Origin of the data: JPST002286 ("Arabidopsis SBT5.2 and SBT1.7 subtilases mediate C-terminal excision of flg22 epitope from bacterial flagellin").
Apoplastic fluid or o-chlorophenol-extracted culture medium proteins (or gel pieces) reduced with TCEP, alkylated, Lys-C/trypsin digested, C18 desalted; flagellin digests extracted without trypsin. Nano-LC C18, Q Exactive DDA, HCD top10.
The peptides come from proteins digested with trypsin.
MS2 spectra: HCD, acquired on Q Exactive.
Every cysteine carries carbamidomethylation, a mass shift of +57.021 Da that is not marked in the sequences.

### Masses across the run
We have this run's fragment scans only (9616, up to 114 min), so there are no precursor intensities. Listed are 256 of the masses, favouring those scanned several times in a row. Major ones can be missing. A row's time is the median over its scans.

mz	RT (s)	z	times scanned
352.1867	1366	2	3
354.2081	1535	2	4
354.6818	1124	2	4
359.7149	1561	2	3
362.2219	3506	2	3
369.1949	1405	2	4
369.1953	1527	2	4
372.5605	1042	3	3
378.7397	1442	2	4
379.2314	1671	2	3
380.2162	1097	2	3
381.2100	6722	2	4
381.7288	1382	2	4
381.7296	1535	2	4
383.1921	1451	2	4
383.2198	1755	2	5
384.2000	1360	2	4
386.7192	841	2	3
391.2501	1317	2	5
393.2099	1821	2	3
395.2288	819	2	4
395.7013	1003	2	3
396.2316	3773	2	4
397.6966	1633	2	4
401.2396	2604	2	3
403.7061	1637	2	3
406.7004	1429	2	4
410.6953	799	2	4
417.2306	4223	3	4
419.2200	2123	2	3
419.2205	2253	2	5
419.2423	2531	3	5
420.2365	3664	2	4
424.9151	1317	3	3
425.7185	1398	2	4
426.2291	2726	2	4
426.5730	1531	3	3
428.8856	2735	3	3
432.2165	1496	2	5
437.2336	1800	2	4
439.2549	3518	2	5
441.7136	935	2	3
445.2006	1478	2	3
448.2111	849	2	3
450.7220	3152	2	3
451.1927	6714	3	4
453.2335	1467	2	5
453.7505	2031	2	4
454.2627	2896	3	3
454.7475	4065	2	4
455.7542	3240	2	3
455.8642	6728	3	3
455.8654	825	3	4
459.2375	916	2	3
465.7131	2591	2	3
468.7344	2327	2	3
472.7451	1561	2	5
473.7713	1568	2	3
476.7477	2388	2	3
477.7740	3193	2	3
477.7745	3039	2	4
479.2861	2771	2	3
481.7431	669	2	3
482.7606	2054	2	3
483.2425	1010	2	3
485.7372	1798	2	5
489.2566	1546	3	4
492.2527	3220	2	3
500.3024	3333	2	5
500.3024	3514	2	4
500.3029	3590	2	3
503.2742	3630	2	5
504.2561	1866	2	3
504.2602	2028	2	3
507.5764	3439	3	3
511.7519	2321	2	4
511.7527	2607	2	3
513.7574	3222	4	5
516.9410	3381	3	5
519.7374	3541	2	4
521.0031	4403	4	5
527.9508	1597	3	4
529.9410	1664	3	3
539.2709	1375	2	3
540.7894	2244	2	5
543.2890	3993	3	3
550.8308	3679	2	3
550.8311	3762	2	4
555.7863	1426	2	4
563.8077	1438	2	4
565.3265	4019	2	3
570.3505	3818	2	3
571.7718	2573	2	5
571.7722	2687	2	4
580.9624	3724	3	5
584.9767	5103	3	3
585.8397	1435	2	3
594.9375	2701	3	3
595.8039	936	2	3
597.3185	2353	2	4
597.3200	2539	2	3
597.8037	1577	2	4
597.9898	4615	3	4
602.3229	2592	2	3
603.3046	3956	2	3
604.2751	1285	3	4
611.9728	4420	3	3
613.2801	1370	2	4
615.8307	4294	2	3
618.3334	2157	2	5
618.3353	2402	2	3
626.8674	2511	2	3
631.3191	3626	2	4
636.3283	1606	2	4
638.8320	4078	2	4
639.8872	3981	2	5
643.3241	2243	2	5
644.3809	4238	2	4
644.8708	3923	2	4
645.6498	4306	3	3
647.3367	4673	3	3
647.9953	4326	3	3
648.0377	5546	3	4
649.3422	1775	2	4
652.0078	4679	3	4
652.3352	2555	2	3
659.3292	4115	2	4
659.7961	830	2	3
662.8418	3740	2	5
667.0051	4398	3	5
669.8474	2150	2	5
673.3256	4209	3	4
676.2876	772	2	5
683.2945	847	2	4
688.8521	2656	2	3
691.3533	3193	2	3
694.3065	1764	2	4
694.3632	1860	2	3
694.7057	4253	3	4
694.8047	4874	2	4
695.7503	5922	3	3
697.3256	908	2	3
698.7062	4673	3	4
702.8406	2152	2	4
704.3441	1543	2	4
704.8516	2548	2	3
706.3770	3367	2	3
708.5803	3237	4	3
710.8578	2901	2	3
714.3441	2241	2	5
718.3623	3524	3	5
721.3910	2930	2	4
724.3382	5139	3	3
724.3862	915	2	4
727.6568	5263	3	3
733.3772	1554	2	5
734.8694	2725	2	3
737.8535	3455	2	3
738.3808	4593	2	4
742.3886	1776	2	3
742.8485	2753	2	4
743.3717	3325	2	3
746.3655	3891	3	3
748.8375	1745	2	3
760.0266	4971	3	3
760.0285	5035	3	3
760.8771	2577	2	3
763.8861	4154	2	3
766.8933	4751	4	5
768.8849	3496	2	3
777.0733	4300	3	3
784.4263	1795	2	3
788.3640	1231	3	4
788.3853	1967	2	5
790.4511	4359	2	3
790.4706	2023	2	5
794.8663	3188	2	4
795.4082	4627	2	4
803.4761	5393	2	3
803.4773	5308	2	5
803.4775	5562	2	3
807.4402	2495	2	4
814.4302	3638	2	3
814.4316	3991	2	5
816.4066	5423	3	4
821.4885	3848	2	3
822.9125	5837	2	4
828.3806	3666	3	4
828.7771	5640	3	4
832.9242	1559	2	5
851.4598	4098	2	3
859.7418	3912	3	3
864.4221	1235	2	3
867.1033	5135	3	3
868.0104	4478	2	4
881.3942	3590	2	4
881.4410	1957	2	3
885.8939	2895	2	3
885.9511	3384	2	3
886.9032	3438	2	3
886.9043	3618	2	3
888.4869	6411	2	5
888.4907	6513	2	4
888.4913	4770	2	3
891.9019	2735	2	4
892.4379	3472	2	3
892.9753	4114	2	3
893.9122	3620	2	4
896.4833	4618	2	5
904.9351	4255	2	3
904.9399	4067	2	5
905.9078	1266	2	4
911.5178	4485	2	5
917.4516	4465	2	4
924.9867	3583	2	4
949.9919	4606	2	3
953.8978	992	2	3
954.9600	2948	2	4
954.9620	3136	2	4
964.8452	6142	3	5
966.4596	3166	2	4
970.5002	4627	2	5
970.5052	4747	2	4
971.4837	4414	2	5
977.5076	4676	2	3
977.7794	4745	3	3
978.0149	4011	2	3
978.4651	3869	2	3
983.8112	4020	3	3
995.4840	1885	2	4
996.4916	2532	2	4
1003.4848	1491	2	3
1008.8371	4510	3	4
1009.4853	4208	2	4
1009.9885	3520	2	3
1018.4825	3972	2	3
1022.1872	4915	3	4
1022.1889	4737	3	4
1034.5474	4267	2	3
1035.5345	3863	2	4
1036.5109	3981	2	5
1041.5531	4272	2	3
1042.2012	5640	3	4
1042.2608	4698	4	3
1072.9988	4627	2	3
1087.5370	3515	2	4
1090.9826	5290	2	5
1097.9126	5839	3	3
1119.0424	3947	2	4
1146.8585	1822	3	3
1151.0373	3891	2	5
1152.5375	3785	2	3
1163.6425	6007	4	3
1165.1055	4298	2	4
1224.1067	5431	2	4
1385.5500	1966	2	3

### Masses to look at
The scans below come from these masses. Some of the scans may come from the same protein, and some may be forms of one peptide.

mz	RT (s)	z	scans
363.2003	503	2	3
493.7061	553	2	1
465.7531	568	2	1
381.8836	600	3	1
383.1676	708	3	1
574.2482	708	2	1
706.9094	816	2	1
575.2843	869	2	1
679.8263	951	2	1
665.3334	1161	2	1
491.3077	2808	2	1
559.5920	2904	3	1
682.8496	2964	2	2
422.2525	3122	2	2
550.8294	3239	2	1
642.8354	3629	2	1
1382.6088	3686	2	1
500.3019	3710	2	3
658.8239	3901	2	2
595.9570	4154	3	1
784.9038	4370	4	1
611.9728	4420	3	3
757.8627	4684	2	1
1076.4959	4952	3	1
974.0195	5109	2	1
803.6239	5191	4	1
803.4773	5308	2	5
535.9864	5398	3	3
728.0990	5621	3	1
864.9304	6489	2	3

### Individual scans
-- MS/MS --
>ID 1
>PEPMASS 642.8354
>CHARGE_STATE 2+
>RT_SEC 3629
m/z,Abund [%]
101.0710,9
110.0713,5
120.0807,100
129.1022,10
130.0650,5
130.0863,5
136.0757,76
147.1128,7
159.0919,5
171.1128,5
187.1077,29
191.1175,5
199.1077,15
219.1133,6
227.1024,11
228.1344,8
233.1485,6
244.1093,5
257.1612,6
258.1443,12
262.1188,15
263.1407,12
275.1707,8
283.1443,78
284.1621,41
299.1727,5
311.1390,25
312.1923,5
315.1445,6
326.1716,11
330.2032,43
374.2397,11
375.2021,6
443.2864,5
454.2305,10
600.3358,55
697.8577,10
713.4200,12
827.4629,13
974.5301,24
Leading candidate: FYFNLPEVQK
Estimated confidence: near certain, 99%
Protein: Serine carboxypeptidase-like 42 (SCPL42, Q9FH05, Arabidopsis thaliana)
Peak annotations:
- immonium Q, 101.07
- immonium F, 120.08
- y1-H2O, 129.10
- y1-NH3, 130.09
- immonium Y, 136.08
- y1, 147.11
- int PE-CO, 199.11
- int PE, 227.10
- int NL, 228.13
- y2-H2O, 257.16
- y2-NH3, 258.14
- int FN, 262.12
- y2, 275.17
- a2, 283.14
- b2, 311.14
- int PEV, 326.17
- y3, 374.24
- int FNL, 375.20
- int NLPE, 454.23
- y5, 600.34
- y6, 713.42
- y7, 827.46
- y8, 974.53

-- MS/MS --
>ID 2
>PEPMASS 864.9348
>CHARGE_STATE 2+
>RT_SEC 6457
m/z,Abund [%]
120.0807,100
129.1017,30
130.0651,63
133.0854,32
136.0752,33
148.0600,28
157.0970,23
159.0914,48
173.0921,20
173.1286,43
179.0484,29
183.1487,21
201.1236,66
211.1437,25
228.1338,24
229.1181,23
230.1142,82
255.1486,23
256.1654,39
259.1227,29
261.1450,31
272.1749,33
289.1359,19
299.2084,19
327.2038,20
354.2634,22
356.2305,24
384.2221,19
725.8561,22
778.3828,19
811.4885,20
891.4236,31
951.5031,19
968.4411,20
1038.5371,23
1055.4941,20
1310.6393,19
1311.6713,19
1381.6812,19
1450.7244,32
Leading candidate: VGVAGVMSHISTGGGASLE
Estimated confidence: near certain, 99%
Protein: Phosphoglycerate kinase 1, chloroplastic (PGK1, Q9LD57, Arabidopsis thaliana) (or a close relative)
Peak annotations:
- a2, 129.10
- y1, 148.06
- b2, 157.10
- int GVA, 228.13
- b3, 256.17
- y2, 261.15
- a4, 299.21
- b4, 327.20
- a5, 356.23
- b5, 384.22
- b17-H2O++, 725.86
- b10, 951.50
- b11, 1038.54
- b15, 1310.64
- b16, 1381.68
- b17-H2O, 1450.72

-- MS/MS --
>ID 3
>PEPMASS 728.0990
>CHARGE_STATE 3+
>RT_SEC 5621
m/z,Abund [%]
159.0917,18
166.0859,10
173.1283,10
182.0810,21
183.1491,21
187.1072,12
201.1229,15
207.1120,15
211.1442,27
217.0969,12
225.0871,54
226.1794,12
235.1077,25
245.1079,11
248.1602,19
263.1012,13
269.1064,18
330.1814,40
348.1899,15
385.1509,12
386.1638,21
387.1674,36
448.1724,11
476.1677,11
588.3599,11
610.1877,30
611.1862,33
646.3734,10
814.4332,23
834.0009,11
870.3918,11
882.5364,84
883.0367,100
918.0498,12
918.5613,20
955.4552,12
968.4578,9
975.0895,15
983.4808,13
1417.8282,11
Leading candidate: FSLAPLVPRLSELLGIEVTK
Estimated confidence: very likely, 90%
Protein: Phosphoglycerate kinase 1, chloroplastic (PGK1, Q9LD57, Arabidopsis thaliana)
Peak annotations:
- a2, 207.11
- b2-H2O, 217.10
- b2, 235.11
- y2, 248.16
- b3-H2O, 330.18
- b3, 348.19
- y6, 646.37
- y15++, 834.00
- y16++, 882.54
- y16++ M+1, 883.04
- y17++, 918.05

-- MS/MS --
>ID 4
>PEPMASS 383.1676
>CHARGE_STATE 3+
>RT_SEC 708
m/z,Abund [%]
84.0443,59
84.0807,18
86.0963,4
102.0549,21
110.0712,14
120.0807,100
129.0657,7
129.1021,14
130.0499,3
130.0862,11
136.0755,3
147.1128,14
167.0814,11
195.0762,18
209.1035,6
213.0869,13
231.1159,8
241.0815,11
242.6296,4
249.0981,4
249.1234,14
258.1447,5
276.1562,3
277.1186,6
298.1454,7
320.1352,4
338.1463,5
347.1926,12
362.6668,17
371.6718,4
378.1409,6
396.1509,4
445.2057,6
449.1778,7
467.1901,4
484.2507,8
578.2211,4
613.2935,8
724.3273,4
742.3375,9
Leading candidate: EEFEEHAEK
Estimated confidence: near certain, 99%
Protein: Acyl-CoA-binding domain-containing protein 6 (ACBP6, P57752, Arabidopsis thaliana)
Peak annotations:
- immonium E-H2O, 84.04
- immonium K-NH3, 84.08
- a1, 102.05
- immonium H, 110.07
- immonium F, 120.08
- y1-H2O, 129.10
- y1-NH3, 130.09
- y1, 147.11
- int HA, 209.10
- b2-H2O, 241.08
- y4++, 242.63
- int EF-CO, 249.12
- y2-H2O, 258.14
- y2, 276.16
- int EF, 277.12
- y5-H2O++, 298.15
- int EHA-H2O, 320.14
- int EHA, 338.15
- y3, 347.19
- y6-H2O++, 362.67
- y6++, 371.67
- int EEH-H2O, 378.14
- int EEH, 396.15
- y7++, 445.21
- int EEHA, 467.19
- y4, 484.25
- y5, 613.29
- y6-H2O, 724.33
- y6, 742.34

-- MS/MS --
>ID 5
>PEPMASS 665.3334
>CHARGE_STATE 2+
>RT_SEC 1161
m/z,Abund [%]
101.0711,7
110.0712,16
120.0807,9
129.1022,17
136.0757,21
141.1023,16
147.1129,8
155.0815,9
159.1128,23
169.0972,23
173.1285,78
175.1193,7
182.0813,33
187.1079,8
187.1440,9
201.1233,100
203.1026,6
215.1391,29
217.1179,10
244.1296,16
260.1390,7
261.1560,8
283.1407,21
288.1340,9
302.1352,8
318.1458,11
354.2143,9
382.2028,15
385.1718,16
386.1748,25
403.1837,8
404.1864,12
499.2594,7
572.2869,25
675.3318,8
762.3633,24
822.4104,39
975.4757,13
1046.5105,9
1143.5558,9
Leading candidate: SVPANVSGEDINK
Estimated confidence: near certain, 99%
Protein: 4-alpha-glucanotransferase DPE2 (DPE2, Q8RXD9, Arabidopsis thaliana)
Peak annotations:
- y1-H2O, 129.10
- y1, 147.11
- a2, 159.11
- b2-H2O, 169.10
- b2, 187.11
- y2-NH3, 244.13
- y2, 261.16
- int PAN, 283.14
- y11++, 572.29
- y6, 675.33
- y7, 762.36
- y9, 975.48
- y10, 1046.51
- y11, 1143.56

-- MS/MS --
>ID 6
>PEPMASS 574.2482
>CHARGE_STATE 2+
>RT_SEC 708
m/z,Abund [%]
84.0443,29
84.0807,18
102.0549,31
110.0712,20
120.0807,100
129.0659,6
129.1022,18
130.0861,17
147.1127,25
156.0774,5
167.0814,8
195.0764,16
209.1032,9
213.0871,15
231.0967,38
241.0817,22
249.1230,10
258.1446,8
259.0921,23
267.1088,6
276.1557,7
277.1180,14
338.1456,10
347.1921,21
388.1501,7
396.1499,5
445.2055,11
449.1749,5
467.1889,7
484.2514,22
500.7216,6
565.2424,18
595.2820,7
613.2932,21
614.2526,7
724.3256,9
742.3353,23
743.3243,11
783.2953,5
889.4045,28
The same neutral mass as scan 4, at another charge and at about the same time. Recurring here: scan 4's y1, y2, y3, y4, y5, y6 and y7++.
Leading candidate: EEFEEHAEK
Estimated confidence: near certain, 99%
Protein: Acyl-CoA-binding domain-containing protein 6 (ACBP6, P57752, Arabidopsis thaliana)
Peak annotations:
- immonium E-H2O, 84.04
- immonium K-NH3, 84.08
- a1, 102.05
- immonium H, 110.07
- immonium F, 120.08
- y1-H2O, 129.10
- y1-NH3, 130.09
- y1, 147.11
- int HA, 209.10
- a2, 231.10
- b2-H2O, 241.08
- int EF-CO, 249.12
- y2-H2O, 258.14
- b2, 259.09
- int EH, 267.11
- y2, 276.16
- int EF, 277.12
- int EHA, 338.15
- y3, 347.19
- b3-H2O, 388.15
- int EEH, 396.15
- y7++, 445.21
- int EEHA, 467.19
- y4, 484.25
- y8-H2O++, 500.72
- prec-H2O++, 565.24
- y5-H2O, 595.28
- y5, 613.29
- y6-H2O, 724.33
- y6, 742.34
- b6-H2O, 783.30
- y7, 889.40

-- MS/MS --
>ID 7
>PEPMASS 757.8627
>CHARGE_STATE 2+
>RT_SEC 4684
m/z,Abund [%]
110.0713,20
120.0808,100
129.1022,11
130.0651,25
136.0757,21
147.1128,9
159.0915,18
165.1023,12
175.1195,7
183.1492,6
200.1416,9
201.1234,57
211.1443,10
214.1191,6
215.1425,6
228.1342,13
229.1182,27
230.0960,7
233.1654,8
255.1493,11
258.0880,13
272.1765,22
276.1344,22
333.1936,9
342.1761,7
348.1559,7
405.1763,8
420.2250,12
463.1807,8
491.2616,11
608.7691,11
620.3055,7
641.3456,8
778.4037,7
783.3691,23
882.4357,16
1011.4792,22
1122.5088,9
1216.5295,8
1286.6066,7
Leading candidate: DIFQEVYEASWK
Estimated confidence: near certain, 99%
Protein: Cytosolic isocitrate dehydrogenase [NADP] (CICDH, Q9SRZ6, Arabidopsis thaliana)
Peak annotations:
- immonium F, 120.08
- y1-H2O, 129.10
- immonium Y, 136.08
- y1, 147.11
- immonium W, 159.09
- a2, 201.12
- b2, 229.12
- int FQ, 276.13
- y2, 333.19
- int FQE, 405.18
- y3, 420.23
- y4, 491.26
- y5, 620.31
- y6, 783.37
- y7, 882.44
- y8, 1011.48
- y9-NH3, 1122.51
- y10, 1286.61

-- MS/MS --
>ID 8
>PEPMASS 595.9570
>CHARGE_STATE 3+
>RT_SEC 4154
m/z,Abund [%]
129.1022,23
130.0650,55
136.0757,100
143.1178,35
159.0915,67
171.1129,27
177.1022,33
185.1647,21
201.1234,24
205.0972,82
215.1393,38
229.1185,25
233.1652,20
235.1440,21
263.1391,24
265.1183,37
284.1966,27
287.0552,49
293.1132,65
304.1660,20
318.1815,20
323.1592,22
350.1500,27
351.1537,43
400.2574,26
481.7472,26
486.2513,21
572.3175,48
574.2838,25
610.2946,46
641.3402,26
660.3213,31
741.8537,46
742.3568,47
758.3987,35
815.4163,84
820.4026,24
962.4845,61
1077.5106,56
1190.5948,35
Leading candidate: FGVYELDFGWGRPDK
Estimated confidence: near certain, 99%
Protein: Uncharacterized protein (At5g39080, A0A654G6D8, Arabidopsis thaliana)
Peak annotations:
- y1-H2O, 129.10
- immonium Y, 136.08
- immonium W, 159.09
- a2, 177.10
- int LD-CO, 201.12
- b2, 205.10
- int LD, 229.12
- int VY-CO, 235.14
- int VY, 263.14
- int YE-CO, 265.12
- int YE, 293.11
- b3, 304.17
- y8++, 481.75
- y5, 572.32
- y11++, 660.32
- y12++, 741.85
- y12++ M+1, 742.36
- y6, 758.40
- y7, 815.42
- y8, 962.48
- y9, 1077.51
- y10, 1190.59

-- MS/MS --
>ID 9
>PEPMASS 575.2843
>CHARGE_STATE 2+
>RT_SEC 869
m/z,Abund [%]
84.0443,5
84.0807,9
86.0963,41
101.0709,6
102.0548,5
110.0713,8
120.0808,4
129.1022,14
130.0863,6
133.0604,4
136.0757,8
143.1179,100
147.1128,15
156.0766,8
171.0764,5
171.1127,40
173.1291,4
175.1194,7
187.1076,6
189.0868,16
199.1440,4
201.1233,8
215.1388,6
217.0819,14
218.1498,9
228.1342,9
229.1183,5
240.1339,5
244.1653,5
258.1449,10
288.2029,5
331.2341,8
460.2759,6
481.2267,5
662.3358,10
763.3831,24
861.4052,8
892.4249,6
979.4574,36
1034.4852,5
Leading candidate: AVSETSDELAK
Estimated confidence: near certain, 99%
Protein: Chlorophyll a-b binding protein CP26, chloroplastic (LHCB5, Q9XF89, Arabidopsis thaliana)
Peak annotations:
- immonium E-H2O, 84.04
- immonium K-NH3, 84.08
- immonium L/I, 86.10
- immonium E, 102.05
- y1-H2O, 129.10
- y1-NH3, 130.09
- a2, 143.12
- y1, 147.11
- int TS-H2O, 171.08
- b2, 171.11
- int VS, 187.11
- int TS, 189.09
- y2-NH3, 201.12
- int SE, 217.08
- y2, 218.15
- b3-H2O, 240.13
- b3, 258.14
- y3, 331.23
- y4, 460.28
- y9-H2O++, 481.23
- y6, 662.34
- y7, 763.38
- y8, 892.42
- y9, 979.46

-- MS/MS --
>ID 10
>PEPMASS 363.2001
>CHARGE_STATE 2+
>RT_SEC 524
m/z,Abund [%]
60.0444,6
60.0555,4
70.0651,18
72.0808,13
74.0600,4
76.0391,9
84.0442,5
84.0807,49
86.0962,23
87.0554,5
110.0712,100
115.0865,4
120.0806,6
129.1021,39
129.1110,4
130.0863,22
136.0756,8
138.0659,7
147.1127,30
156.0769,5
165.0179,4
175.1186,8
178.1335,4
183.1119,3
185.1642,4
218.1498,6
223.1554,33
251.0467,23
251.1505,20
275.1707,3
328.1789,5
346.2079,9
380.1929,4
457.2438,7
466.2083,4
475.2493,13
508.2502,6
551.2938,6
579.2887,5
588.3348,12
Leading candidate: HIEAGAK
Estimated confidence: near certain, 99%
Protein: Glyceraldehyde-3-phosphate dehydrogenase GAPA1, chloroplastic (GAPA1, P25856, Arabidopsis thaliana)
Peak annotations:
- immonium E-H2O, 84.04
- immonium K-NH3, 84.08
- immonium L/I, 86.10
- immonium H, 110.07
- y1-H2O, 129.10
- y1-NH3, 130.09
- y1, 147.11
- y2, 218.15
- a2, 223.16
- b2, 251.15
- y3, 275.17
- y4, 346.21
- b3, 380.19
- y5-H2O, 457.24
- y5, 475.25
- b5, 508.25
- a6, 551.29
- b6, 579.29
- y6, 588.33

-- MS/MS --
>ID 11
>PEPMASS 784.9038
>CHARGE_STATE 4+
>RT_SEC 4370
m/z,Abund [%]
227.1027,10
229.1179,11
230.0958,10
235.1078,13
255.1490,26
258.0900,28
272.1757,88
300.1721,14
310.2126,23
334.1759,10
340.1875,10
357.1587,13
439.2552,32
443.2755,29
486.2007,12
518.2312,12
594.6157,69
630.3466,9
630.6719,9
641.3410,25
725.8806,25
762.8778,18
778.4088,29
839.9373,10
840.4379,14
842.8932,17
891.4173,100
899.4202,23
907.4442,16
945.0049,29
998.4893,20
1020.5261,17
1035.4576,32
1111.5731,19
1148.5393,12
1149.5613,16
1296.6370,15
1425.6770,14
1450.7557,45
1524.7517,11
Leading candidate: YAVICQENGLVPIVEPEILVDGSHDIQK as its M+1 isotope
Estimated confidence: very likely, 90%
Protein: Fructose-bisphosphate aldolase 8, cytosolic (FBA8, Q9LF98, Arabidopsis thaliana) (or a close relative)
Peak annotations:
- b2, 235.11
- int LVP, 310.21
- b3, 334.18
- int PEI, 340.19
- int PIVE, 439.26
- y13++, 725.88
- y15++, 839.94
- y15++ M+1, 840.44
- y8, 899.42
- y17++, 945.00
- y9, 998.49
- b9, 1035.46
- y10, 1111.57
- b10, 1148.54
- y13, 1450.76

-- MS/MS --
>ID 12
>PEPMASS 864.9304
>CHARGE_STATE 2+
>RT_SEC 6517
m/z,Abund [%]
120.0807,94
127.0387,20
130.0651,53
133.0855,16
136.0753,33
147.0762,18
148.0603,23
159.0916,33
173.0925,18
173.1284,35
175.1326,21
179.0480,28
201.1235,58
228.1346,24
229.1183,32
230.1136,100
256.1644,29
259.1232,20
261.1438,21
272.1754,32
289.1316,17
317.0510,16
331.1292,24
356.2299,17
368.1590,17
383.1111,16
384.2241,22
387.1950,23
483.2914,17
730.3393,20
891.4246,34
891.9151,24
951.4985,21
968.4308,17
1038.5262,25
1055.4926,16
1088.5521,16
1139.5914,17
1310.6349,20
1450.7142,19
Same precursor as scan 2. The peaks in common include that scan's b3, b5, b10, b11, b15, y1 and y2.
Leading candidate: VGVAGVMSHISTGGGASLE
Estimated confidence: near certain, 99%
Protein: Phosphoglycerate kinase 1, chloroplastic (PGK1, Q9LD57, Arabidopsis thaliana) (or a close relative)
Peak annotations:
- y1, 148.06
- int GVA, 228.13
- b3, 256.16
- y2, 261.14
- a5, 356.23
- b5, 384.22
- b6, 483.29
- y10, 891.42
- b10, 951.50
- b11, 1038.53
- b12, 1139.59
- b15, 1310.63
- b17-H2O, 1450.71

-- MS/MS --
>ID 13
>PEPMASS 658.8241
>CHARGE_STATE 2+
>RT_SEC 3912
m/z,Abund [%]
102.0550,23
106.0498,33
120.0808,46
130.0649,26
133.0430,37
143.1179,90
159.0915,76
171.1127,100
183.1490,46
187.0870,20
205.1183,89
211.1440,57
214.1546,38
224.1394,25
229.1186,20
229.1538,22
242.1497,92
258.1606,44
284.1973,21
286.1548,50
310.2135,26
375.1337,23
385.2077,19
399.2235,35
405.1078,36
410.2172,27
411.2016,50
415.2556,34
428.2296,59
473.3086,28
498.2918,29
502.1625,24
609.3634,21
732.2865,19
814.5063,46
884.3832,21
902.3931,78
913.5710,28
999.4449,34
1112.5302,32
Leading candidate: GILDVCDEPLVS
Estimated confidence: near certain, 99%
Protein: Glyceraldehyde-3-phosphate dehydrogenase GAPA1, chloroplastic (GAPA1, P25856, Arabidopsis thaliana) (or a close relative)
Peak annotations:
- immonium E, 102.06
- y1, 106.05
- immonium C(cam), 133.04
- a2, 143.12
- b2, 171.11
- y2, 205.12
- b3, 284.20
- int PLV, 310.21
- int DVC, 375.13
- b4, 399.22
- int CDE, 405.11
- y4, 415.26
- b5, 498.29
- int CDEP, 502.16
- b8-H2O, 884.38
- b8, 902.39
- b9, 999.44
- b10, 1112.53

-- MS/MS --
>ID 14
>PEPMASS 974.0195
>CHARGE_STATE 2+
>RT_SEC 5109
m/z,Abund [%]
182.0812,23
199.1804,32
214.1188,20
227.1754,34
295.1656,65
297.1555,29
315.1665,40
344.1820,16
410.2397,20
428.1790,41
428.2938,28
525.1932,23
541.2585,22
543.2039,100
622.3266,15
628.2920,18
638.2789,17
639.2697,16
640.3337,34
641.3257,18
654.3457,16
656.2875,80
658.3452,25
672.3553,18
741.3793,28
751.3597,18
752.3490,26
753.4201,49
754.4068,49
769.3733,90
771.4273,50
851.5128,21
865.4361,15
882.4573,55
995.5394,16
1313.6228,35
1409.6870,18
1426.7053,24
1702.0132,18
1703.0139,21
Leading candidate: VNTLTELPSNEDLLILY
Estimated confidence: near certain, 99%
Protein: Acyl-CoA-binding domain-containing protein 6 (ACBP6, P57752, Arabidopsis thaliana)
Peak annotations:
- y1, 182.08
- b2, 214.12
- y2, 295.17
- b3-H2O, 297.16
- b3, 315.17
- int LTE, 344.18
- b4-H2O, 410.24
- int PSNE, 428.18
- int PSNED, 543.20
- b6-H2O, 640.33
- int PSNEDL, 656.29
- b6, 658.35
- b7-H2O, 753.42
- b7, 771.43
- b12, 1313.62
- b13-NH3, 1409.69
- b13, 1426.71

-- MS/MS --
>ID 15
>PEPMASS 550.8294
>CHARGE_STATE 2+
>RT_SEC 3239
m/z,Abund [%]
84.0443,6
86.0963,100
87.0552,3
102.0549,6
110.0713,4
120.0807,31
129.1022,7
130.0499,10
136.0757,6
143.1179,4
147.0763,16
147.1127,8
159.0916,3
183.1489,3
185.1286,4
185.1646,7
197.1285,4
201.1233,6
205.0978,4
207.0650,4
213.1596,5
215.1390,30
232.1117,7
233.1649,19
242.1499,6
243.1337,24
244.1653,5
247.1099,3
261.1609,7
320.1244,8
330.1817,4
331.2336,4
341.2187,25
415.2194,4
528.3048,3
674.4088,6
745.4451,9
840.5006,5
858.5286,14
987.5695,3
Leading candidate: LELATELLAK
Estimated confidence: near certain, 99%
Protein: Phosphoglycerate kinase 1, chloroplastic (PGK1, Q9LD57, Arabidopsis thaliana)
Peak annotations:
- immonium E-H2O, 84.04
- immonium L/I, 86.10
- immonium E, 102.05
- y1-H2O, 129.10
- y1, 147.11
- int LA, 185.13
- y2-NH3, 201.12
- a2, 215.14
- b2, 243.13
- y3, 331.23
- int ELAT, 415.22
- b5, 528.30
- y6, 674.41
- y7, 745.45
- y8, 858.53
- y9, 987.57

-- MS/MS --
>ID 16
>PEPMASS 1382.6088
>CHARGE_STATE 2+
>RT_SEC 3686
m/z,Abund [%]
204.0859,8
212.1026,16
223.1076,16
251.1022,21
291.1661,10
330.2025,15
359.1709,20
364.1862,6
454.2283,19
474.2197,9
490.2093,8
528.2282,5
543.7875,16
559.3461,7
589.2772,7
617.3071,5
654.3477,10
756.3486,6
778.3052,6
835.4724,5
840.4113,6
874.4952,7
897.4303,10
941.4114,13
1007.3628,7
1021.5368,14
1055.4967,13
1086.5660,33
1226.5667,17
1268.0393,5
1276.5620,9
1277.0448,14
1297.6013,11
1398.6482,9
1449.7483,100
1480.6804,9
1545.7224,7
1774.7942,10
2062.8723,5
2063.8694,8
Leading candidate: VIPNFMCQGGDFTAGNGTGGESIYGSK
Estimated confidence: very likely, 90%
Protein: Peptidyl-prolyl cis-trans isomerase CYP18-3 (CYP18-3, P34790, Arabidopsis thaliana)
Peak annotations:
- y3, 291.17
- int PNF, 359.17
- int SIY, 364.19
- y4, 454.23
- int PNFM, 490.21
- y6, 654.35
- int PNFMCQ, 778.31
- y8, 840.41
- y9, 897.43
- y11, 1055.50
- y13, 1226.57
- y25-NH3++, 1268.04
- y25++, 1276.56
- y14, 1297.60
- y15, 1398.65
- y16, 1545.72
- y19, 1774.79
- y21, 2062.87
- y21 M+1, 2063.87

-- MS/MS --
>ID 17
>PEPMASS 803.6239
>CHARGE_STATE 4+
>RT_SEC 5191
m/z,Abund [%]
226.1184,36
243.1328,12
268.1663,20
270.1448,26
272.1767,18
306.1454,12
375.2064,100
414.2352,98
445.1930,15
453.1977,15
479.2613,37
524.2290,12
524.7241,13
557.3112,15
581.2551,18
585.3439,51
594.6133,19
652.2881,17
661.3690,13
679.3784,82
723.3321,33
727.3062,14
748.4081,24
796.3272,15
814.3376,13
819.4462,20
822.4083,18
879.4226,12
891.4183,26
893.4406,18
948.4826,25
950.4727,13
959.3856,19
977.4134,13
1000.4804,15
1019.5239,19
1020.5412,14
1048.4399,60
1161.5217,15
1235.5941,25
Leading candidate: ESHEMLSYAIEEGINCIDTAEAYPIPMK
Estimated confidence: very likely, 90%
Protein: hypothetical protein (AT9943_LOCUS308, A0A7G2DSS8, Arabidopsis thaliana)
Peak annotations:
- int IE, 243.13
- y3, 375.21
- b9++, 524.72
- y5, 585.34
- b6, 727.31
- y6, 748.41
- b7-H2O, 796.33
- b7, 814.34
- y7, 819.45
- y8, 948.48
- b8-H2O, 959.39
- b8, 977.41
- y9, 1019.52
- b9, 1048.44
- b10, 1161.52
- y11, 1235.59

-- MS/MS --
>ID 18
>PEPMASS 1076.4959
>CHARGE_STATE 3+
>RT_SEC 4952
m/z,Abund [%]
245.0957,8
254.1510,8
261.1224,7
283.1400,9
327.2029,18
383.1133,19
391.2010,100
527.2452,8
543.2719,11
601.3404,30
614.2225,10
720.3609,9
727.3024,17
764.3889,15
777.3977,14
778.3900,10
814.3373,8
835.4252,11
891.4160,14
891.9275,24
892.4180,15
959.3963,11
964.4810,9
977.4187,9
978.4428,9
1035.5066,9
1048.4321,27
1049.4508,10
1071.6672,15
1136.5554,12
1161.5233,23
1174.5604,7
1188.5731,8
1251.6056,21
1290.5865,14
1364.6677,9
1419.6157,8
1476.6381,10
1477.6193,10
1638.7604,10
Compared with scan 17, the neutral mass is about 16.00 Da heavier. The peaks in common include that scan's b6, b7, b8, b9 and b10. Moved by the same mass: scan 17's y3 to 391.20, y5 to 601.34, y8 to 964.48, y9 to 1035.51, y11 to 1251.61.
Leading candidate: ESHEMLSYAIEEGINCIDTAEAYPIPM[Oxidation]K
Estimated confidence: near certain, 99%
Protein: hypothetical protein (AT9943_LOCUS308, A0A7G2DSS8, Arabidopsis thaliana)
Peak annotations:
- int PM[Oxidation], 245.10
- int YP, 261.12
- y3-CH4SO, 327.20
- y3, 391.20
- y5, 601.34
- b5, 614.22
- b6, 727.30
- y6, 764.39
- b7, 814.34
- y7, 835.43
- b8-H2O, 959.40
- y8, 964.48
- b8, 977.42
- y9, 1035.51
- b9, 1048.43
- y10, 1136.56
- b10, 1161.52
- y11, 1251.61
- b11, 1290.59
- y12, 1364.67
- b12, 1419.62
- b13, 1476.64
- y14, 1638.76

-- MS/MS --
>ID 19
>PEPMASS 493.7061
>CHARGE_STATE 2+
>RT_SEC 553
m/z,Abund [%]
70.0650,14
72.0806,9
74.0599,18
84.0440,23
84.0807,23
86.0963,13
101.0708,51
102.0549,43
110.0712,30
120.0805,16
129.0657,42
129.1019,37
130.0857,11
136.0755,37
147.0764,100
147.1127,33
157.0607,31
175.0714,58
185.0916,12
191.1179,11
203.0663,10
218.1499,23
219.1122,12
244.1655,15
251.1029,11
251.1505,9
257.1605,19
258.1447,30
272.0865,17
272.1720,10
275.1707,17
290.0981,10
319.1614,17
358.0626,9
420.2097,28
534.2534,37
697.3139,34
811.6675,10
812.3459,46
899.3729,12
Leading candidate: SSDYNTGDK
Estimated confidence: near certain, 99%
Protein: Serine carboxypeptidase-like 42 (SCPL42, Q9FH05, Arabidopsis thaliana) (or a close relative)
Peak annotations:
- immonium T, 74.06
- immonium K-NH3, 84.08
- y1-H2O, 129.10
- y1-NH3, 130.09
- immonium Y, 136.08
- a2, 147.08
- y1, 147.11
- b2-H2O, 157.06
- b2, 175.07
- int SD, 203.07
- b3-H2O, 272.09
- b3, 290.10
- y3, 319.16
- y4, 420.21
- y5, 534.25
- y6, 697.31
- y7, 812.35
- y8, 899.37

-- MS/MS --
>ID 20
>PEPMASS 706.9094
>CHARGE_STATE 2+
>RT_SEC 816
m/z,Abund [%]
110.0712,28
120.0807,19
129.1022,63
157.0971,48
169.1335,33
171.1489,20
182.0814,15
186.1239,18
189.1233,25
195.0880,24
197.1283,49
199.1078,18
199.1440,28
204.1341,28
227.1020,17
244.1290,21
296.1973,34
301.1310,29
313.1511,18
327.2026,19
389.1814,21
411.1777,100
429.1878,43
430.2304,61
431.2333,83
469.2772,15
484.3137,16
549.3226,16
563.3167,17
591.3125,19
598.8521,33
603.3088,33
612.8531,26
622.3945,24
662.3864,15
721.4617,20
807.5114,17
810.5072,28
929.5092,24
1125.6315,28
Leading candidate: VGSSSGKPTKPVVVA
Estimated confidence: near certain, 99%
Protein: Peptidyl-prolyl cis-trans isomerase CYP18-3 (CYP18-3, P34790, Arabidopsis thaliana)
Peak annotations:
- a2, 129.10
- b2, 157.10
- y2, 189.12
- b3, 244.13
- int PVV, 296.20
- b4-H2O, 313.15
- int KPT, 327.20
- y5, 484.31
- b12++, 563.32
- b7, 603.31
- b13++, 612.85
- int PTKPVV, 622.39
- b14++, 662.39
- y8, 810.51
- b10, 929.51
- b12, 1125.63

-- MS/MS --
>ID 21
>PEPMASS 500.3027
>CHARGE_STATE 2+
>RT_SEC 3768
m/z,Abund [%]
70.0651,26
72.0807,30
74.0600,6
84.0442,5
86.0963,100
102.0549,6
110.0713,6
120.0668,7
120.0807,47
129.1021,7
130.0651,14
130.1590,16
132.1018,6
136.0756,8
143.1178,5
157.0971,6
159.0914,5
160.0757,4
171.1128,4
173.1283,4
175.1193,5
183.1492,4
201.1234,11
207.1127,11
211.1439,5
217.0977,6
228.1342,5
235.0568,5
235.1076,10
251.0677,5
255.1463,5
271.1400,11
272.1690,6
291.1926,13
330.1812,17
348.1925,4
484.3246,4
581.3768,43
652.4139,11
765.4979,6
Relative to scan 3, this peptide measures about 1182.68 Da lighter. The peaks in common include that scan's b2 and b3. Shifted by that mass, divided by the ion's charge: that scan's y16++ to 291.19 (y5++ here).
Leading candidate: FSLAPLVPR
Estimated confidence: near certain, 99%
Protein: Phosphoglycerate kinase 1, chloroplastic (PGK1, Q9LD57, Arabidopsis thaliana) (or a close relative)
Peak annotations:
- immonium P, 70.07
- immonium V, 72.08
- immonium L/I, 86.10
- immonium F, 120.08
- int SL-CO, 173.13
- y1, 175.12
- int PL-CO, 183.15
- int SL, 201.12
- a2, 207.11
- int PL, 211.14
- b2-H2O, 217.10
- b2, 235.11
- y2-NH3, 255.15
- y2, 272.17
- y5++, 291.19
- b3-H2O, 330.18
- b3, 348.19
- y4, 484.32
- y5, 581.38
- y6, 652.41
- y7, 765.50

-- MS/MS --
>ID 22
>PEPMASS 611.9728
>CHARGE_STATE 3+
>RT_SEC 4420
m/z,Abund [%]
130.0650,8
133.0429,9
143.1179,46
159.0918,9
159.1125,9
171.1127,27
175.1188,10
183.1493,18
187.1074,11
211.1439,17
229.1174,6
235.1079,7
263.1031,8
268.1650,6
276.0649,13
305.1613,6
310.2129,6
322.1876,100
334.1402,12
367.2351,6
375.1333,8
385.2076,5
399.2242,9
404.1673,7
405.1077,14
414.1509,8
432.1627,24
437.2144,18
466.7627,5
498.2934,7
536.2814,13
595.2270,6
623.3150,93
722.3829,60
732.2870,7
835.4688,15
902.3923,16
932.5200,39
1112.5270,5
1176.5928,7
Relative to scan 13, this peptide measures about 517.26 Da heavier. Recurring here: scan 13's b2, b4, b5, b8 and b10. Moved by the same mass: that scan's y1 to 623.32 (y5 here), y2 to 722.38 (y6 here), y4 to 932.52 (y8 here).
Leading candidate: GILDVCDEPLVSVDFR
Estimated confidence: near certain, 99%
Protein: Glyceraldehyde-3-phosphate dehydrogenase GAPA1, chloroplastic (GAPA1, P25856, Arabidopsis thaliana) (or a close relative)
Peak annotations:
- immonium C(cam), 133.04
- a2, 143.12
- int VS-CO, 159.11
- b2, 171.11
- y1, 175.12
- int PL-CO, 183.15
- int VS, 187.11
- int PL, 211.14
- int LD, 229.12
- int DF-CO, 235.11
- int DF, 263.10
- int CD, 276.06
- y2-NH3, 305.16
- int PLV, 310.21
- y2, 322.19
- int DVC, 375.13
- b4, 399.22
- int CDE, 405.11
- y3, 437.21
- y8++, 466.76
- b5, 498.29
- y4, 536.28
- y5, 623.32
- y6, 722.38
- y7, 835.47
- b8, 902.39
- y8, 932.52
- b10, 1112.53
- y10, 1176.59

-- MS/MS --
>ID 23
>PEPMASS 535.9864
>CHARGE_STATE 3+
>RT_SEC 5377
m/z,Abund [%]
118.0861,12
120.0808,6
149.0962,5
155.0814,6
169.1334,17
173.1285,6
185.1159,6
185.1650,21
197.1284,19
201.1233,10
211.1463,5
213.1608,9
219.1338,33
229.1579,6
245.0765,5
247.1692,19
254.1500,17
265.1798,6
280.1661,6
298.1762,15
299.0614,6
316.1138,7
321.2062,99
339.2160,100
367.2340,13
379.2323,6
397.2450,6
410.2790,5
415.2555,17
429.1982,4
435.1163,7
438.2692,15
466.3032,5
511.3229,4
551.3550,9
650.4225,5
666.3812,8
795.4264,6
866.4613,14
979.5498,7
Leading candidate: VLPGVIALDEAIPVTV
Estimated confidence: very likely, 90%
Protein: Phosphoglycerate kinase 1, chloroplastic (PGK1, Q9LD57, Arabidopsis thaliana)
Peak annotations:
- y1, 118.09
- a2, 185.17
- y2-H2O, 201.12
- b2, 213.16
- y2, 219.13
- int PGV, 254.15
- int PVT-H2O, 280.17
- int PVT, 298.18
- int DEA, 316.11
- b4, 367.23
- y4-H2O, 397.25
- y4, 415.26
- int ALDE, 429.20
- int PGVIA, 438.27
- b5, 466.30
- int PGVIAL, 551.36
- b7, 650.42

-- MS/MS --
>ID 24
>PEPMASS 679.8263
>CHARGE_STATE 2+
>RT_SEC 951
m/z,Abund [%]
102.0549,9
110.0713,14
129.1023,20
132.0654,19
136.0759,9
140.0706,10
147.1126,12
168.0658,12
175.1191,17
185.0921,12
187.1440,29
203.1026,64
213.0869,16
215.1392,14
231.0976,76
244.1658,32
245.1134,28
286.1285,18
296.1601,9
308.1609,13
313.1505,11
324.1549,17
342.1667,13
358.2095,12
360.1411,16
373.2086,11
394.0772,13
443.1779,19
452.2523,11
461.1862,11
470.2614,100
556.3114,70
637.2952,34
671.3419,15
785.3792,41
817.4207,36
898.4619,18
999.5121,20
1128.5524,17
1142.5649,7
Leading candidate: TEETINDPTNPK
Estimated confidence: near certain, 99%
Protein: 4-alpha-glucanotransferase DPE2 (DPE2, Q8RXD9, Arabidopsis thaliana)
Peak annotations:
- immonium E, 102.05
- y1-H2O, 129.10
- y1, 147.11
- int TI-CO, 187.14
- a2, 203.10
- b2-H2O, 213.09
- int TI, 215.14
- b2, 231.10
- y2, 244.17
- int PTN, 313.15
- y3, 358.21
- b3, 360.14
- b4-H2O, 443.18
- b4, 461.19
- y5, 556.31
- y6, 671.34
- y7, 785.38
- y8, 898.46
- y9, 999.51
- y10, 1128.55

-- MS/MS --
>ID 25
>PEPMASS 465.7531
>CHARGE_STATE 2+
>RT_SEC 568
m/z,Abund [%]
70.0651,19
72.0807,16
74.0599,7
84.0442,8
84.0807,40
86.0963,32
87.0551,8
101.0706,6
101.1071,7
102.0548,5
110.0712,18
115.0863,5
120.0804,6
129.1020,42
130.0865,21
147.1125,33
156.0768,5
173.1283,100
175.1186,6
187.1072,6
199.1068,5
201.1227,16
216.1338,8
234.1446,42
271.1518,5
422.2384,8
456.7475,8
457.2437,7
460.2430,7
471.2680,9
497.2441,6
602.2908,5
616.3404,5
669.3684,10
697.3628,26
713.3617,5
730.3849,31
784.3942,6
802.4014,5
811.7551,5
Leading candidate: SLNRPESK
Estimated confidence: near certain, 99%
Protein: Gamma-glutamyl hydrolase 2 (GGH2, O65355, Arabidopsis thaliana)
Peak annotations:
- immonium P, 70.07
- immonium E-H2O, 84.04
- immonium K-NH3, 84.08
- immonium L/I, 86.10
- immonium N, 87.06
- immonium K, 101.11
- immonium E, 102.05
- y1-H2O, 129.10
- y1-NH3, 130.09
- y1, 147.11
- a2, 173.13
- b2, 201.12
- y2-H2O, 216.13
- y2, 234.14
- int NR, 271.15
- y7++, 422.24
- prec-H2O++, 456.75
- prec-NH3++, 457.24
- y4, 460.24
- b4, 471.27
- int NRPE, 497.24
- y5, 616.34
- a6, 669.37
- b6, 697.36
- y6-NH3, 713.36
- y6, 730.38
- b7, 784.39

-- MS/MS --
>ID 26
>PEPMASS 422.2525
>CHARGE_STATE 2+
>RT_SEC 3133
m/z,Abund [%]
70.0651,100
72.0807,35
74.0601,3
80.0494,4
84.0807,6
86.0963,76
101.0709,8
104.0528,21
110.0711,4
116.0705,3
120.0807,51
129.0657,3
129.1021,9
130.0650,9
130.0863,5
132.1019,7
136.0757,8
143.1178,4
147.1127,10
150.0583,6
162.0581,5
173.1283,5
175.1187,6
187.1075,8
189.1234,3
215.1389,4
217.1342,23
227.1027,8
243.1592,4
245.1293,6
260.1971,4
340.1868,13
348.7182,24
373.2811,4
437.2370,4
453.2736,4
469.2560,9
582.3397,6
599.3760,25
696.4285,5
Leading candidate: FPPELLK
Estimated confidence: very likely, 95%
Protein: Gamma-glutamyl hydrolase 2 (GGH2, O65355, Arabidopsis thaliana) (or a close relative)
Peak annotations:
- immonium P, 70.07
- immonium K-NH3, 84.08
- immonium L/I, 86.10
- immonium F, 120.08
- y1-H2O, 129.10
- y1-NH3, 130.09
- y1, 147.11
- a2, 217.13
- int PE, 227.10
- b2, 245.13
- y2, 260.20
- int PEL, 340.19
- y6++, 348.72
- y3, 373.28
- int PPEL, 437.24
- int PELL, 453.27
- y5, 599.38
- y6, 696.43

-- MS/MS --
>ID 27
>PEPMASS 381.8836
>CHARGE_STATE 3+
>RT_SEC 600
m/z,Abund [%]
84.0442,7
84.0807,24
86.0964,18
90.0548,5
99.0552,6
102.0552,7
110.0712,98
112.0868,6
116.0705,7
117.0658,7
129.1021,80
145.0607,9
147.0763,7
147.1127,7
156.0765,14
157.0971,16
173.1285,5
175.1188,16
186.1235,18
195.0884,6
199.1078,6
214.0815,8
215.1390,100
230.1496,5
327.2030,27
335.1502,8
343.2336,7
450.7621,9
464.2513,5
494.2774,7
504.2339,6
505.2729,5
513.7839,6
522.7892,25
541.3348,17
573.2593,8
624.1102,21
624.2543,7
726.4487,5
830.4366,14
Compared with scan 20, this peptide measures about 269.18 Da lighter. The peaks in common include that scan's b2. Shifted by that mass: scan 20's y5 to 215.14 (y2 here), y8 to 541.33 (y5 here).
Leading candidate: VGSSSGKPTKPV
Estimated confidence: near certain, 99%
Protein: Peptidyl-prolyl cis-trans isomerase CYP18-3 (CYP18-3, P34790, Arabidopsis thaliana)
Peak annotations:
- immonium K-NH3, 84.08
- int GS-CO, 117.07
- a2, 129.10
- int GS, 145.06
- b2, 157.10
- int GK, 186.12
- int PT, 199.11
- y2, 215.14
- int TK, 230.15
- int KPT, 327.20
- y3, 343.23
- y9++, 450.76
- y10++, 494.28
- b11-NH3++, 505.27
- b11++, 513.78
- y11++, 522.79
- y5, 541.33
- y7, 726.45

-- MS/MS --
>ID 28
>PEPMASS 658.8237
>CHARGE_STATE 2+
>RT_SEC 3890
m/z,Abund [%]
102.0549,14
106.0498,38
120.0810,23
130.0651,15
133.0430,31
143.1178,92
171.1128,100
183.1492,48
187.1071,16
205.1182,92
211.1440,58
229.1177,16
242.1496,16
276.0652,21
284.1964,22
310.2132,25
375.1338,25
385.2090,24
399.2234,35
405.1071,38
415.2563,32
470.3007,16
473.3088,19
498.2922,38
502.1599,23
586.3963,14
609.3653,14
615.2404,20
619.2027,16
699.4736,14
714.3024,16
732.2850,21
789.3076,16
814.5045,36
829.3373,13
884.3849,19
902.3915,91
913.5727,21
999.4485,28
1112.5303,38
The same precursor as scan 13 and at about the same time. Shared peaks include that scan's b4, b5, b8, b9, b10, y1, y2 and y4.
Leading candidate: GILDVCDEPLVS
Estimated confidence: near certain, 99%
Protein: Glyceraldehyde-3-phosphate dehydrogenase GAPA1, chloroplastic (GAPA1, P25856, Arabidopsis thaliana) (or a close relative)
Peak annotations:
- immonium E, 102.05
- y1, 106.05
- immonium C(cam), 133.04
- a2, 143.12
- b2, 171.11
- int PL-CO, 183.15
- y2-H2O, 187.11
- y2, 205.12
- int PL, 211.14
- int LD, 229.12
- int CD, 276.07
- b3, 284.20
- int PLV, 310.21
- int DVC, 375.13
- b4, 399.22
- int CDE, 405.11
- y4, 415.26
- a5, 470.30
- b5, 498.29
- int CDEP, 502.16
- b8-H2O, 884.38
- b8, 902.39
- b9, 999.45
- b10, 1112.53

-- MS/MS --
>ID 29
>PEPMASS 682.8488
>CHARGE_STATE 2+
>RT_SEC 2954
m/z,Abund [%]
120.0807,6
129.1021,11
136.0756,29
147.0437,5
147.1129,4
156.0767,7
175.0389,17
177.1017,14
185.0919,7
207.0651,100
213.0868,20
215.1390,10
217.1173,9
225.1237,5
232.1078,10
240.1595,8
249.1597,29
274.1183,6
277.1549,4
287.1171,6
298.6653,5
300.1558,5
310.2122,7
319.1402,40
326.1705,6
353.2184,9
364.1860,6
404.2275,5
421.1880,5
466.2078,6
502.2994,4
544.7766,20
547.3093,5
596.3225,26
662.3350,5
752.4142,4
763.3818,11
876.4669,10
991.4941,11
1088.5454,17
Relative to scan 9, this peptide measures about 215.13 Da heavier. Recurring here: scan 9's y1, y6 and y7.
Leading candidate: SKAVSETSDELAK
Estimated confidence: likely, 70%
Alternatives: another sequence or form (long shot, 30%)
Protein: Chlorophyll a-b binding protein CP26, chloroplastic (LHCB5, Q9XF89, Arabidopsis thaliana), if the peptide is right
Peak annotations:
- y1-H2O, 129.10
- y1, 147.11
- y6, 662.34
- y7, 763.38

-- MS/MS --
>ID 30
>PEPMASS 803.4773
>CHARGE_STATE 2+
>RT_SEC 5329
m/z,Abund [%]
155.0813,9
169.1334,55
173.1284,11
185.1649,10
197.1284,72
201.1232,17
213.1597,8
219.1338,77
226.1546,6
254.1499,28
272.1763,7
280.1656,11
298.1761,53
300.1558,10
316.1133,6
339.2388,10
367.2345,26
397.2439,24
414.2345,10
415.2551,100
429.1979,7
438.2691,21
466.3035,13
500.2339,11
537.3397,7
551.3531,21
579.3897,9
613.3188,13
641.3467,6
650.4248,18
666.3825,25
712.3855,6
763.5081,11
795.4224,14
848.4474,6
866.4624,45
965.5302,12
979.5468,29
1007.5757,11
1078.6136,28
Same neutral mass as scan 23, in a different charge state. Recurring here: that scan's b2, b4, b5, b7, y2 and y4.
Leading candidate: VLPGVIALDEAIPVTV
Estimated confidence: near certain, 99%
Protein: Phosphoglycerate kinase 1, chloroplastic (PGK1, Q9LD57, Arabidopsis thaliana)
Peak annotations:
- int PG, 155.08
- int PV-CO, 169.13
- a2, 185.16
- int PV, 197.13
- y2-H2O, 201.12
- b2, 213.16
- y2, 219.13
- int PGV, 254.15
- int PVT-H2O, 280.17
- int PVT, 298.18
- int ALD, 300.16
- int DEA, 316.11
- a4, 339.24
- b4, 367.23
- y4-H2O, 397.24
- y4, 415.26
- int ALDE, 429.20
- int PGVIA, 438.27
- b5, 466.30
- int PGVIAL, 551.35
- b6, 579.39
- b7, 650.42
- b8, 763.51
- b10, 1007.58
- b11, 1078.61

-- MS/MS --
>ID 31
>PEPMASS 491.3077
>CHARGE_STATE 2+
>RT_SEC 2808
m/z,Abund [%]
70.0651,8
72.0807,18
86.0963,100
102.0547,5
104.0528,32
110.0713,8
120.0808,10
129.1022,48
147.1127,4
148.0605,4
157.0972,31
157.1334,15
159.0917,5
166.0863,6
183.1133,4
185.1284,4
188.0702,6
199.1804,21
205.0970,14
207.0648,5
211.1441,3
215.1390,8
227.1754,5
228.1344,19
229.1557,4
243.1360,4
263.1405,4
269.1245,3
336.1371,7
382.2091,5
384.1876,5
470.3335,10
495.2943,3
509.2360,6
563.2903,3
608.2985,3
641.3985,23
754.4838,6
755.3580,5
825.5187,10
Leading candidate: GVAIGNPLLK
Estimated confidence: near certain, 99%
Protein: Serine carboxypeptidase-like 42 (SCPL42, Q9FH05, Arabidopsis thaliana)
Peak annotations:
- immonium P, 70.07
- immonium V, 72.08
- immonium L/I, 86.10
- a2, 129.10
- y1, 147.11
- b2, 157.10
- int AI-CO, 157.13
- int AI, 185.13
- int LL-CO, 199.18
- int PL, 211.14
- int LL, 227.18
- b3, 228.13
- int GNP, 269.12
- int IGNP, 382.21
- y4, 470.33
- y6, 641.40
- y7, 754.48
- y8, 825.52

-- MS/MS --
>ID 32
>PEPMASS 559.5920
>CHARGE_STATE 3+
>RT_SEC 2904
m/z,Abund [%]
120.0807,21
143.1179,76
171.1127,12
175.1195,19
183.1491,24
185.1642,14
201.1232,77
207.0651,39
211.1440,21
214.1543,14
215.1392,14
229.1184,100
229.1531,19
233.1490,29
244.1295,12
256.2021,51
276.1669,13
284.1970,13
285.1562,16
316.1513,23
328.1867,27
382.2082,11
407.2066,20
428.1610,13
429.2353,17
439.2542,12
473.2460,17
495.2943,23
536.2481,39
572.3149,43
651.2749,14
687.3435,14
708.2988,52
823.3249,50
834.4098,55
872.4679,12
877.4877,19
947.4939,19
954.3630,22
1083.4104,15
Leading candidate: VANPIVEMDGDEMTR
Estimated confidence: near certain, 99%
Protein: Cytosolic isocitrate dehydrogenase [NADP] (CICDH, Q9SRZ6, Arabidopsis thaliana)
Peak annotations:
- a2, 143.12
- b2, 171.11
- y1, 175.12
- y2, 276.17
- b3, 285.16
- b4, 382.21
- y3, 407.21
- int PIVE, 439.25
- int IVEM, 473.25
- b5, 495.29
- y4, 536.25
- y5, 651.27
- y6, 708.30
- y7, 823.32
- y8, 954.36
- y9, 1083.41

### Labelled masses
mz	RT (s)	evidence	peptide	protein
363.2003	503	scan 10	HIEAGAK	GAPA1
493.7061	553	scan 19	SSDYNTGDK	SCPL42 (or a close relative)
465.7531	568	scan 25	SLNRPESK	GGH2
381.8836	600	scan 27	VGSSSGKPTKPV	CYP18-3
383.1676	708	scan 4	EEFEEHAEK	ACBP6
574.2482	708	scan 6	EEFEEHAEK	ACBP6
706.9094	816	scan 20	VGSSSGKPTKPVVVA	CYP18-3
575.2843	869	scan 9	AVSETSDELAK	LHCB5
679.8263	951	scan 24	TEETINDPTNPK	DPE2
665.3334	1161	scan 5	SVPANVSGEDINK	DPE2
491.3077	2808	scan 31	GVAIGNPLLK	SCPL42
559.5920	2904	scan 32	VANPIVEMDGDEMTR	CICDH
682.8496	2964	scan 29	SKAVSETSDELAK (uncertain)	LHCB5, if the peptide is right
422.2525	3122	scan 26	FPPELLK	GGH2 (or a close relative)
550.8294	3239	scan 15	LELATELLAK	PGK1
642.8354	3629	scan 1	FYFNLPEVQK	SCPL42
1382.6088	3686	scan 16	VIPNFMCQGGDFTAGNGTGGESIYGSK	CYP18-3
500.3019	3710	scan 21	FSLAPLVPR	PGK1 (or a close relative)
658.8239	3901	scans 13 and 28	GILDVCDEPLVS	GAPA1 (or a close relative)
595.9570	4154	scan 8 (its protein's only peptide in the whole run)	FGVYELDFGWGRPDK	Uncharacterized protein (A0A654G6D8) (rests on one peptide)
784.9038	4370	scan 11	YAVICQENGLVPIVEPEILVDGSHDIQK as its M+1 isotope	FBA8 (or a close relative)
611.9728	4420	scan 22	GILDVCDEPLVSVDFR	GAPA1 (or a close relative)
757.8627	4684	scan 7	DIFQEVYEASWK	CICDH
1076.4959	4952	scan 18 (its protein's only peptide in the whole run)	ESHEMLSYAIEEGINCIDTAEAYPIPM[Oxidation]K	hypothetical protein (A0A7G2DSS8) (rests on one peptide)
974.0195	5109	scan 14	VNTLTELPSNEDLLILY	ACBP6
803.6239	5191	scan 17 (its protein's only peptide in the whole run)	ESHEMLSYAIEEGINCIDTAEAYPIPMK	hypothetical protein (A0A7G2DSS8) (rests on one peptide)
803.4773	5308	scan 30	VLPGVIALDEAIPVTV	PGK1
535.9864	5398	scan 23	VLPGVIALDEAIPVTV	PGK1
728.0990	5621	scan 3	FSLAPLVPRLSELLGIEVTK	PGK1
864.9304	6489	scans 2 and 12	VGVAGVMSHISTGGGASLE	PGK1 (or a close relative)

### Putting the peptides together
- Scans 1, 19 and 31: 3 peptides of Serine carboxypeptidase-like 42 (SCPL42, Q9FH05, Arabidopsis thaliana). These scans cover residues 140-148, 208-217 and 321-330 of its 473 residues. 1 of the peptides could also come from a close relative.
- Scans 2, 3, 12, 15, 21, 23 and 30: 5 peptides of Phosphoglycerate kinase 1, chloroplastic (PGK1, Q9LD57, Arabidopsis thaliana). These scans cover residues 150-169, 323-332, 442-460 and 466-481 of its 481 residues. 2 of the peptides could also come from a close relative.
- Scans 4, 6 and 14: 2 peptides of Acyl-CoA-binding domain-containing protein 6 (ACBP6, P57752, Arabidopsis thaliana). These scans cover residues 5-30 of its 92 residues.
- Scans 5 and 24: 2 peptides of 4-alpha-glucanotransferase DPE2 (DPE2, Q8RXD9, Arabidopsis thaliana). These scans cover residues 883-894 and 928-940 of its 955 residues.
- Scans 7 and 32: 2 peptides of Cytosolic isocitrate dehydrogenase [NADP] (CICDH, Q9SRZ6, Arabidopsis thaliana). These scans cover residues 8-22 and 225-236 of its 410 residues.
- Scans 10, 13, 22 and 28: 3 peptides of Glyceraldehyde-3-phosphate dehydrogenase GAPA1, chloroplastic (GAPA1, P25856, Arabidopsis thaliana). These scans cover residues 171-177 and 332-347 of its 396 residues. 2 of the peptides could also come from a close relative.
- Scans 16, 20 and 27: 3 peptides of Peptidyl-prolyl cis-trans isomerase CYP18-3 (CYP18-3, P34790, Arabidopsis thaliana). These scans cover residues 63-89 and 152-166 of its 172 residues.
- Scans 25 and 26: 2 peptides of Gamma-glutamyl hydrolase 2 (GGH2, O65355, Arabidopsis thaliana). These scans cover residues 200-206 and 305-312 of its 347 residues. 1 of the peptides could also come from a close relative.